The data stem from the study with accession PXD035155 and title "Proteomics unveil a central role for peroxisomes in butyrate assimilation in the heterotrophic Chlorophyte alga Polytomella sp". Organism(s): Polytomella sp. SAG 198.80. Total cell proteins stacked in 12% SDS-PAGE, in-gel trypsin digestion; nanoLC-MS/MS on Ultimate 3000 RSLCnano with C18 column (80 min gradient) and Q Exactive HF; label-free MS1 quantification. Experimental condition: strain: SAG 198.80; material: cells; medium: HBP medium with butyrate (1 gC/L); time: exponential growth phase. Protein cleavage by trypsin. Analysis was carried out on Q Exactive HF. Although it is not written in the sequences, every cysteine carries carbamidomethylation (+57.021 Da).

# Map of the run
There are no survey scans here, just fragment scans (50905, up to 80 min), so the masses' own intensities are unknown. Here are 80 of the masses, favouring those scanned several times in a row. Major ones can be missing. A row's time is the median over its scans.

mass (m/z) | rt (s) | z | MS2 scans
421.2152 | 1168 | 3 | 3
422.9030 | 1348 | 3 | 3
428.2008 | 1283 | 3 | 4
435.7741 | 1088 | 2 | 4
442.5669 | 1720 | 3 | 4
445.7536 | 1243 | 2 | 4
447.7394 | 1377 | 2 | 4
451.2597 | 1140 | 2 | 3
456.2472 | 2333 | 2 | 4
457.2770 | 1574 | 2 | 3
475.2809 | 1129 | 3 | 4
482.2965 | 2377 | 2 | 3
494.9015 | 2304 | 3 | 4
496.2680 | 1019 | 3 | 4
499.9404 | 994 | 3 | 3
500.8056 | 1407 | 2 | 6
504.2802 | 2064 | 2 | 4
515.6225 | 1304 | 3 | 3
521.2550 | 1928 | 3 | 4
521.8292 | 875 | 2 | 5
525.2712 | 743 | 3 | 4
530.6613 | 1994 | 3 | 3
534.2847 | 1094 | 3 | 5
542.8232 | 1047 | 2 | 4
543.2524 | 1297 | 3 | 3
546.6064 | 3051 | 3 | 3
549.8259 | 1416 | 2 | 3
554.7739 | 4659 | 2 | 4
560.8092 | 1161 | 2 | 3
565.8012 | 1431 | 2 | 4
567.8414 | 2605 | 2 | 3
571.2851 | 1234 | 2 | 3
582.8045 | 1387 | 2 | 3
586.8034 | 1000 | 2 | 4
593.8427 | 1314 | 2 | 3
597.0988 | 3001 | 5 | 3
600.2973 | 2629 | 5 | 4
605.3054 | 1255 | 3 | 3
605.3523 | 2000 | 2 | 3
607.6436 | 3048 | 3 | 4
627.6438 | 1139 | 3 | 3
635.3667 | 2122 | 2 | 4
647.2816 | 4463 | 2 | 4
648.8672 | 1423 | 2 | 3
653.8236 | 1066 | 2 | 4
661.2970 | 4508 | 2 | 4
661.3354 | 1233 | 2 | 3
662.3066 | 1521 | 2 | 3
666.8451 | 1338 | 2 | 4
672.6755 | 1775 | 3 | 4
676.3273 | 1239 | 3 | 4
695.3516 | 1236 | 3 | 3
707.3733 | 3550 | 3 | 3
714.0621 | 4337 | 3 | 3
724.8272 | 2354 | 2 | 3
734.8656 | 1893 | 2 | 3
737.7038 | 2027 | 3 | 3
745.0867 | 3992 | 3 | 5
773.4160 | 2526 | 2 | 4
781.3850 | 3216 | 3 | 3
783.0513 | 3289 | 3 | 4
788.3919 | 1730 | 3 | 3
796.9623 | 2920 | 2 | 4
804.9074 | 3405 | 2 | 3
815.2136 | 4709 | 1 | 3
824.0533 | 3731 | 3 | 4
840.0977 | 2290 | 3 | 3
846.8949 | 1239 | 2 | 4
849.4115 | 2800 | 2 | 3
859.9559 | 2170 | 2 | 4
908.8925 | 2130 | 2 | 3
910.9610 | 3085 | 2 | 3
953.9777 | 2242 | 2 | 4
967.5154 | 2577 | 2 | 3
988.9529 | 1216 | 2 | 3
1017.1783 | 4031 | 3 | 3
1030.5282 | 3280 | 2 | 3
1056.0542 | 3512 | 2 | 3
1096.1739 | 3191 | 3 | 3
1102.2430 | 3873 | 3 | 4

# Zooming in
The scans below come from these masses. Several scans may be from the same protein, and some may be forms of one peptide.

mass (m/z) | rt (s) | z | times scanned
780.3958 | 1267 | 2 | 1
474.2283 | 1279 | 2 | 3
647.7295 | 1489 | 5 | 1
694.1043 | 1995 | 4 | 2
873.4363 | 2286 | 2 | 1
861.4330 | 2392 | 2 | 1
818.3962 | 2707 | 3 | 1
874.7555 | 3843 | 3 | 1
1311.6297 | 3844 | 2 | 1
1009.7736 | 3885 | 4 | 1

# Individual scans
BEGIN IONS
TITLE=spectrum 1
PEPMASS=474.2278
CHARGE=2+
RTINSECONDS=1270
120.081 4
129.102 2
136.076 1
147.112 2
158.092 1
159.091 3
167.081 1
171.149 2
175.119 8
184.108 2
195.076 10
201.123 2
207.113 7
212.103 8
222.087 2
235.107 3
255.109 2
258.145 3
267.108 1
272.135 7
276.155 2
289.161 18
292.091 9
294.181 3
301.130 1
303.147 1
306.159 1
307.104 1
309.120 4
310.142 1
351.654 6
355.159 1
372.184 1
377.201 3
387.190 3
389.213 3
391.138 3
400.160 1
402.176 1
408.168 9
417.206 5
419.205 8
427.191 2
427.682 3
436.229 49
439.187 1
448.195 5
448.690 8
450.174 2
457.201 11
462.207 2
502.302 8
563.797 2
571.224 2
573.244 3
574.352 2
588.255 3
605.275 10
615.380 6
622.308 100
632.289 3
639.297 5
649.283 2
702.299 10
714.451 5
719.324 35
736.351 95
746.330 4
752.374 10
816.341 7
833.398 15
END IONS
Ranked matches:
1) NPNWFNR, 99%
From: Transketolase (PPAR00522_LOCUS13317, A0A7S0V5K1, Polytomella parva)
Matched peaks: 120.081 imm F, 158.092 y1-NH3, 159.091 imm W, 175.119 y1, 184.108 a2, 195.076 b2-NH3, 212.103 b2, 272.135 y2-NH3, 289.161 y2, 301.130 internal NW, 303.147 y4-NH3++, 309.120 b3-NH3, 417.206 y6++, 419.205 y3-NH3, 436.229 y3, 448.195 internal NWF, 622.308 y4, 719.324 y5-NH3, 736.351 y5, 833.398 y6

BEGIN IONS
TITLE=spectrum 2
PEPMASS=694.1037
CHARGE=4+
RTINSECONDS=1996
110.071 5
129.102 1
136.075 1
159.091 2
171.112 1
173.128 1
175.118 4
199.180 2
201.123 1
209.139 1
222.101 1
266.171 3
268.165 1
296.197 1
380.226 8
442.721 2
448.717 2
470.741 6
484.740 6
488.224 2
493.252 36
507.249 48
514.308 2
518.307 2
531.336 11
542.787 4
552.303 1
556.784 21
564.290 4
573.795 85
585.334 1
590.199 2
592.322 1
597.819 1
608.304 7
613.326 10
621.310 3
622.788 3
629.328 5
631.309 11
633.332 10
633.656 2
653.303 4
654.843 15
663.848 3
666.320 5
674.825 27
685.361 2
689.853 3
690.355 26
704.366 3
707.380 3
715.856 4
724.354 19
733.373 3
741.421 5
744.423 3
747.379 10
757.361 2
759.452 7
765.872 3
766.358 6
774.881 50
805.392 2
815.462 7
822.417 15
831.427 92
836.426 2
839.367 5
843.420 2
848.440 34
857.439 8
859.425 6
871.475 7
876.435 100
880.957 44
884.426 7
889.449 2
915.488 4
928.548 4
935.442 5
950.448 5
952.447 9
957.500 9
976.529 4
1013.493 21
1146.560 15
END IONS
Ranked matches:
1) RYEALGWHVLTVSN[Deamidated]GNTDIDSIRR, 98%
From: Transketolase (PPAR00522_LOCUS13317, A0A7S0V5K1, Polytomella parva)
Matched peaks: 110.071 imm H, 136.075 imm Y, 159.091 imm W, 171.112 internal LG, 173.128 internal TV-CO, 175.118 y1, 201.123 internal TV, 266.171 y4++, 380.226 y6++, 507.249 b8++, 514.308 y4-NH3, 531.336 y4, 556.784 b9++, 573.795 y10++, 613.326 b10++, 629.328 y5-NH3, 631.309 y11++, 633.332 b5, 654.843 b11-H2O++, 663.848 b11++, 674.825 y12++, 689.853 parent-NH3++++, 690.355 b6, 724.354 y13++, 759.452 y6, 765.872 y14-H2O++, 774.881 y14++, 822.417 y15-H2O++, 831.427 y15++, 848.440 a7, 857.439 y7-NH3, 876.435 b7, 880.957 y16++, 957.500 y8-H2O, 1013.493 b8

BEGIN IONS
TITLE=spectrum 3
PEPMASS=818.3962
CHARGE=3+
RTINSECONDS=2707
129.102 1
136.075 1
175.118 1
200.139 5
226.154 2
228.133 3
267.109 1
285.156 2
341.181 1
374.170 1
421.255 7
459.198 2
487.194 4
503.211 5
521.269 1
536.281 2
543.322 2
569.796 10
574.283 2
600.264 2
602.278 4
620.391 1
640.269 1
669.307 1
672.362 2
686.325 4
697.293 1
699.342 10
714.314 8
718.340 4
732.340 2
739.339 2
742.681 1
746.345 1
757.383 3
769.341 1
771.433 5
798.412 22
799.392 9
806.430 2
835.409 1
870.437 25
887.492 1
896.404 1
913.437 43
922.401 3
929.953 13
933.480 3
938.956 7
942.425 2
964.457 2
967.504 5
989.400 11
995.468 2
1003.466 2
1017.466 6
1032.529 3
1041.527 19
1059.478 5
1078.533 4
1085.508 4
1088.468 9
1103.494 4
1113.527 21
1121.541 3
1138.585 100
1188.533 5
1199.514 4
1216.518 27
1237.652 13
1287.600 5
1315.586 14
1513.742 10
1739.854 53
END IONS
Ranked matches:
1) NLGYEHPEFEVPKDVYDVFR, 99%
From: Transketolase (PPAR00522_LOCUS13317, A0A7S0V5K1, Polytomella parva)
Matched peaks: 136.075 imm Y, 175.118 y1, 200.139 a2, 226.154 internal PK, 228.133 b2, 267.109 internal EH, 285.156 b3, 341.181 internal PKD, 374.170 internal PEF, 421.255 y3, 487.194 internal GYEH, 503.211 internal PEFE, 521.269 y8++, 536.281 y4, 569.796 y9++, 602.278 internal PEFEV, 686.325 a6, 697.293 b6-NH3, 699.342 y5, 714.314 b6, 718.340 internal PKDVYD, 742.681 y18+++, 757.383 y12++, 798.412 y6, 870.437 y14++, 896.404 y7-NH3, 913.437 y7, 922.401 b8-H2O, 929.953 y15-H2O++, 938.956 y15++, 1041.527 y8, 1113.527 y18++, 1138.585 y9, 1188.533 a10, 1216.518 b10, 1237.652 y10, 1287.600 a11, 1315.586 b11, 1739.854 y14

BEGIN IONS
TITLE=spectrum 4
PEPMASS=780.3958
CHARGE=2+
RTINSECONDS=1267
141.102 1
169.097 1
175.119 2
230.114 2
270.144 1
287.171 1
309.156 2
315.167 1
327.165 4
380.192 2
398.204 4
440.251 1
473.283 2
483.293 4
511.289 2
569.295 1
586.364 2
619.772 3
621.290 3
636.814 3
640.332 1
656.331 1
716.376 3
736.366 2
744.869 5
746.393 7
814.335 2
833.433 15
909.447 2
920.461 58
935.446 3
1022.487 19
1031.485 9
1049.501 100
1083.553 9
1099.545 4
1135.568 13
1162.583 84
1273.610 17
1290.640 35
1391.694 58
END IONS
Ranked matches:
1) APTQLESSCINAIR, 99%
From: Transketolase (PPAR00522_LOCUS13317, A0A7S0V5K1, Polytomella parva)
Matched peaks: 141.102 a2, 169.097 b2, 175.119 y1, 230.114 internal TQ, 270.144 b3, 309.156 internal PTQ-H2O, 327.165 internal PTQ, 380.192 b4-H2O, 398.204 b4, 440.251 internal PTQL, 473.283 y4, 483.293 a5, 511.289 b5, 569.295 internal PTQLE, 586.364 y5, 636.814 y11-H2O++, 640.332 b6, 736.366 y13-NH3++, 744.869 y13++, 746.393 y6, 833.433 y7, 920.461 y8, 1031.485 y9-H2O, 1049.501 y9, 1162.583 y10, 1273.610 y11-NH3, 1290.640 y11, 1391.694 y12

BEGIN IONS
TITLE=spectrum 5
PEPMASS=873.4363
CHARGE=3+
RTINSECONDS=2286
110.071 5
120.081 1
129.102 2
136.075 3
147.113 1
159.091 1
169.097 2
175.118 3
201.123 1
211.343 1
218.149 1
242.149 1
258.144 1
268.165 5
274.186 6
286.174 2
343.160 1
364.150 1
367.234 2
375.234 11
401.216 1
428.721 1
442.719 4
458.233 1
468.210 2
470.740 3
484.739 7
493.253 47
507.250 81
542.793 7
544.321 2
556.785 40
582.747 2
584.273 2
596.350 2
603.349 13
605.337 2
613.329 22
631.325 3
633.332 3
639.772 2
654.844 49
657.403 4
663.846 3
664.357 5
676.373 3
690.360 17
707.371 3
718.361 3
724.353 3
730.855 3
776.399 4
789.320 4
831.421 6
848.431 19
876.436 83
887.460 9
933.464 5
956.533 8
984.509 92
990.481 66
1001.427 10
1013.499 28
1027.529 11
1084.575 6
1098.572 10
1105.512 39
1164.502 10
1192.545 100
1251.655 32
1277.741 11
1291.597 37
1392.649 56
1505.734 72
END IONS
Ranked matches:
1) RYEALGWHVLTVSN[Deamidated]GNTDIDSIR at M+1, 90%
From: Transketolase (PPAR00522_LOCUS13317, A0A7S0V5K1, Polytomella parva)
Matched peaks: 110.071 imm H, 136.075 imm Y, 159.091 imm W, 175.118 y1, 201.123 internal TV, 242.149 internal ALG, 364.150 internal YEA, 375.234 y3, 401.216 y7-H2O++, 458.233 y8-H2O++, 507.250 b8++, 556.785 b9++, 603.349 y5, 605.337 a5, 613.329 b10++, 633.332 b5, 654.844 b11-H2O++, 663.846 b11++, 690.360 b6, 718.361 y6, 876.436 b7, 933.464 y8, 990.481 y9, 1013.499 b8, 1105.512 y10, 1192.545 y11, 1291.597 y12, 1392.649 y13, 1505.734 y14

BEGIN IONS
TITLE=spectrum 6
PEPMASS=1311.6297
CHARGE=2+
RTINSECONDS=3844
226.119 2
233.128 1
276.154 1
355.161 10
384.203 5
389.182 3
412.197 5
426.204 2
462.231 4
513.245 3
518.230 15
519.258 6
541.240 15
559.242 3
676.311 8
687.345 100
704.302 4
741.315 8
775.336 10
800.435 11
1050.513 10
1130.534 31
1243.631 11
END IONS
Ranked matches:
1) YPQEWAEFSQLISNELPAGWEK, 99%
From: Transketolase (PPAR00522_LOCUS13317, A0A7S0V5K1, Polytomella parva)
Matched peaks: 226.119 internal PQ, 233.128 a2, 276.154 y2, 355.161 internal PQE, 389.182 b3, 412.197 internal PAGW, 462.231 y3, 518.230 b4, 519.258 y4, 541.240 internal PQEW, 676.311 a5, 687.345 y6, 704.302 b5, 741.315 internal PQEWAE, 775.336 b6, 800.435 y7, 1130.534 y10, 1243.631 y11

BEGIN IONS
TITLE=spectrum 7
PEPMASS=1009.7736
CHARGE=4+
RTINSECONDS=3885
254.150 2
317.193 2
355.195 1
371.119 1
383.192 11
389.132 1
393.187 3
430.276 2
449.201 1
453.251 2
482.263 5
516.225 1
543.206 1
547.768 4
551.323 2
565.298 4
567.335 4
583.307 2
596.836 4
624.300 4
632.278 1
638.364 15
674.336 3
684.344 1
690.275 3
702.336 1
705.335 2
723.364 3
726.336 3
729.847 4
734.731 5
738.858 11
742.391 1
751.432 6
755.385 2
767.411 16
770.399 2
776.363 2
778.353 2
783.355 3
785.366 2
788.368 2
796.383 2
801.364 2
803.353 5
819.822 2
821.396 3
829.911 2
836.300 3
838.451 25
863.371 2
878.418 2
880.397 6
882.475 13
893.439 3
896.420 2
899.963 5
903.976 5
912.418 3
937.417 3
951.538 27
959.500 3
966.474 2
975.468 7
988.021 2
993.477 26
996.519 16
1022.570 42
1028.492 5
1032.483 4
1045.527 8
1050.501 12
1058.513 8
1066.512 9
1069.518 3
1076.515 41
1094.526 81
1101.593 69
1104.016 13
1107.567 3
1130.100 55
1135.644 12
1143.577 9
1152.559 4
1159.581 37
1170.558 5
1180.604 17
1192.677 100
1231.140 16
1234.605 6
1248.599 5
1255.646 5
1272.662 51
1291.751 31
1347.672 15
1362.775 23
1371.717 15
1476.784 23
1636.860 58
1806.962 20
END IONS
Ranked matches:
1) TPGHPENFLTPGVEVTTGPLGQGICNAVGLALAEAHLAAR, 99%
From: Transketolase (PPAR00522_LOCUS13317, A0A7S0V5K1, Polytomella parva)
Matched peaks: 254.150 internal PGV, 317.193 y3, 355.195 internal TPGV, 383.192 internal PGVE, 393.187 b4, 430.276 y4, 482.263 internal PGVEV, 547.768 b10++, 567.335 y5, 583.307 internal PGVEVT, 596.836 y12++, 632.278 internal PGHPEN, 638.364 y6, 674.336 b13++, 729.847 b14-H2O++, 734.731 y22+++, 738.858 b14++, 767.411 y7, 829.911 b16-H2O++, 838.451 y8, 863.371 b8-NH3, 880.397 b8, 903.976 y18++, 951.538 y9, 959.500 y19-NH3++, 966.474 b19++, 975.468 b9-H2O, 988.021 y20-NH3++, 993.477 b9, 996.519 y20++, 1022.570 y10, 1076.515 b10-H2O, 1094.526 b10, 1101.593 y22++, 1130.100 y23++, 1135.644 y11, 1192.677 y12, 1231.140 y25++, 1248.599 b12, 1291.751 y13, 1347.672 b13, 1362.775 y14, 1636.860 y16, 1806.962 y18

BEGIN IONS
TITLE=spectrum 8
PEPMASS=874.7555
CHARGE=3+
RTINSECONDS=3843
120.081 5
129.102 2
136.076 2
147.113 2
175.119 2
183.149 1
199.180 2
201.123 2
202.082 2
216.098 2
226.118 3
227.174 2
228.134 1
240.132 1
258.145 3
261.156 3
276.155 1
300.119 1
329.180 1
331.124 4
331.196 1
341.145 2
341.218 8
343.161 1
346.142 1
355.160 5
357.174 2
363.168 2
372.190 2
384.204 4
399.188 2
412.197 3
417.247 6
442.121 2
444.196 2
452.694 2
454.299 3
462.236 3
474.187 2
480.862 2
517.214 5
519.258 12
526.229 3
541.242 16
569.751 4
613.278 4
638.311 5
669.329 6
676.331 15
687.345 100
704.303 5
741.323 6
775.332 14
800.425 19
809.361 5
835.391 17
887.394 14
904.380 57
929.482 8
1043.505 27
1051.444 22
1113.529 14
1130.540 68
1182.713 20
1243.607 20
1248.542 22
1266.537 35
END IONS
The same neutral mass as scan 6, at another charge and at about the same time. Shared peaks include scan 6's b6, y2, y3, y4, y6, y7, y10 and y11.
Ranked matches:
1) YPQEWAEFSQLISNELPAGWEK, 98%
From: Transketolase (PPAR00522_LOCUS13317, A0A7S0V5K1, Polytomella parva)
Matched peaks: 120.081 imm F, 129.102 y1-H2O, 136.076 imm Y, 147.113 y1, 199.180 internal LI-CO, 201.123 internal IS, 202.082 internal SN, 216.098 internal SQ, 226.118 internal PQ, 227.174 internal LI, 258.145 y2-H2O, 276.155 y2, 329.180 internal SQL, 331.124 internal SNE, 355.160 internal PQE, 357.174 internal NEL, 412.197 internal PAGW, 462.236 y3, 519.258 y4, 541.242 internal PQEW, 669.329 y6-H2O, 687.345 y6, 704.303 b5, 775.332 b6, 800.425 y7, 904.380 b7, 929.482 y8, 1043.505 y9, 1051.444 b8, 1113.529 y10-NH3, 1130.540 y10, 1243.607 y11, 1248.542 b10-H2O, 1266.537 b10

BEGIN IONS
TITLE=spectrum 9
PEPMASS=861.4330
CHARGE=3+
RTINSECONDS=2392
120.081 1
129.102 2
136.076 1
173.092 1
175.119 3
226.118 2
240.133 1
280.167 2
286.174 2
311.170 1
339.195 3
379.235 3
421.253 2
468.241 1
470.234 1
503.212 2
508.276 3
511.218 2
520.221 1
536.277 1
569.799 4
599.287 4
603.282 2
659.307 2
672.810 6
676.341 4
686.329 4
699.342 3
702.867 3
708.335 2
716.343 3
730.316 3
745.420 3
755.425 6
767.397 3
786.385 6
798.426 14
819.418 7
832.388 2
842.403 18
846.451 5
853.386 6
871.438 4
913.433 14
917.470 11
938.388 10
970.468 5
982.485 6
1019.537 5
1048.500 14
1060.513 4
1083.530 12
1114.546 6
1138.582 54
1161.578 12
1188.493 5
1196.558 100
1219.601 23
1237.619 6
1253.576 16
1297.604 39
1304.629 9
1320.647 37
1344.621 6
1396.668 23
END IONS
Ranked matches:
1) KNLGYEHPEFEVPKDVYDVFR at M+1, 99%
From: Transketolase (PPAR00522_LOCUS13317, A0A7S0V5K1, Polytomella parva)
Matched peaks: 120.081 imm F, 136.076 imm Y, 175.119 y1, 226.118 b2-NH3, 339.195 b3-NH3, 421.253 y3, 470.234 b8++, 503.212 internal PEFE, 536.277 y4, 569.799 y9++, 599.287 b10-H2O++, 672.810 b11++, 699.342 y5, 798.426 y6, 842.403 b7, 913.433 y7, 1138.582 y9, 1344.621 b11

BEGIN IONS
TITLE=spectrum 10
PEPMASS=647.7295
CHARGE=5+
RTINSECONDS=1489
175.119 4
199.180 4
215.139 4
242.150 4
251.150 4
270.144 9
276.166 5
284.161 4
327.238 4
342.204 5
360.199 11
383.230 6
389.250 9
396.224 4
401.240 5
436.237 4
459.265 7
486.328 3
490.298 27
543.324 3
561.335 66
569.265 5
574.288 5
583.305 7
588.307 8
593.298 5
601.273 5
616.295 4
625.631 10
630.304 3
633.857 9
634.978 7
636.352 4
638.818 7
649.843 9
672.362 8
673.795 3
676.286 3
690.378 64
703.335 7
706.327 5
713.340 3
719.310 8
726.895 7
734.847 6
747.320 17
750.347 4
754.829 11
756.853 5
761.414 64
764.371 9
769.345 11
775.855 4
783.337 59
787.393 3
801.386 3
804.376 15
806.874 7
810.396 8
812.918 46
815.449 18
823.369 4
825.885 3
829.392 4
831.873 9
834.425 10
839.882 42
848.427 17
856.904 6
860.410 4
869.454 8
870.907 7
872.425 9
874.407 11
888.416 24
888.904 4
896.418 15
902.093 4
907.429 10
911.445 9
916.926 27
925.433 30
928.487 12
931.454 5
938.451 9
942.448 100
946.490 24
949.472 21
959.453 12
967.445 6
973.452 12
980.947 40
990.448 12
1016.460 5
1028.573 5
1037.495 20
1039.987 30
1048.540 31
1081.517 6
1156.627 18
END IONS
Ranked matches:
1) VSTLIGYGSPNKADSHDAHGAPLGQAEATLTR, 90%
From: Transketolase (PPAR00522_LOCUS13317, A0A7S0V5K1, Polytomella parva)
Matched peaks: 175.119 y1, 270.144 b3-H2O, 276.166 y2, 383.230 b4-H2O, 389.250 y3, 396.224 internal PLGQ, 401.240 b4, 436.237 y8-H2O++, 490.298 y4, 543.324 y5-H2O, 561.335 y5, 672.362 y6-H2O, 690.378 y6, 761.414 y7, 907.429 b18++, 928.487 y9-H2O, 946.490 y9, 949.472 b29+++, 967.445 b19-NH3++, 1039.987 b21++, 1156.627 y11

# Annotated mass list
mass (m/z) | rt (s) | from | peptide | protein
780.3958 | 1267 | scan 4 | APTQLESSCINAIR | Transketolase (A0A7S0V5K1)
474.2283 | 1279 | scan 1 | NPNWFNR | Transketolase (A0A7S0V5K1)
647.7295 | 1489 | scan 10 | VSTLIGYGSPNKADSHDAHGAPLGQAEATLTR | Transketolase (A0A7S0V5K1)
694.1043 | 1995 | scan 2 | RYEALGWHVLTVSN[Deamidated]GNTDIDSIRR | Transketolase (A0A7S0V5K1)
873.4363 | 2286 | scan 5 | RYEALGWHVLTVSN[Deamidated]GNTDIDSIR at M+1 | Transketolase (A0A7S0V5K1)
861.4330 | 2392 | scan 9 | KNLGYEHPEFEVPKDVYDVFR at M+1 | Transketolase (A0A7S0V5K1)
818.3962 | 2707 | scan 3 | NLGYEHPEFEVPKDVYDVFR | Transketolase (A0A7S0V5K1)
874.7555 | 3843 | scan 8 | YPQEWAEFSQLISNELPAGWEK | Transketolase (A0A7S0V5K1)
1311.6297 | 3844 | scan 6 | YPQEWAEFSQLISNELPAGWEK | Transketolase (A0A7S0V5K1)
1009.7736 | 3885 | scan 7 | TPGHPENFLTPGVEVTTGPLGQGICNAVGLALAEAHLAAR | Transketolase (A0A7S0V5K1)

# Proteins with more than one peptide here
- Scans 1, 2, 3, 4, 5, 6, 7, 8, 9 and 10: 9 peptides of Transketolase (PPAR00522_LOCUS13317, A0A7S0V5K1, Polytomella parva). These scans cover residues 52-65, 104-110, 151-190, 259-282, 299-351 and 375-396 of its 510 residues.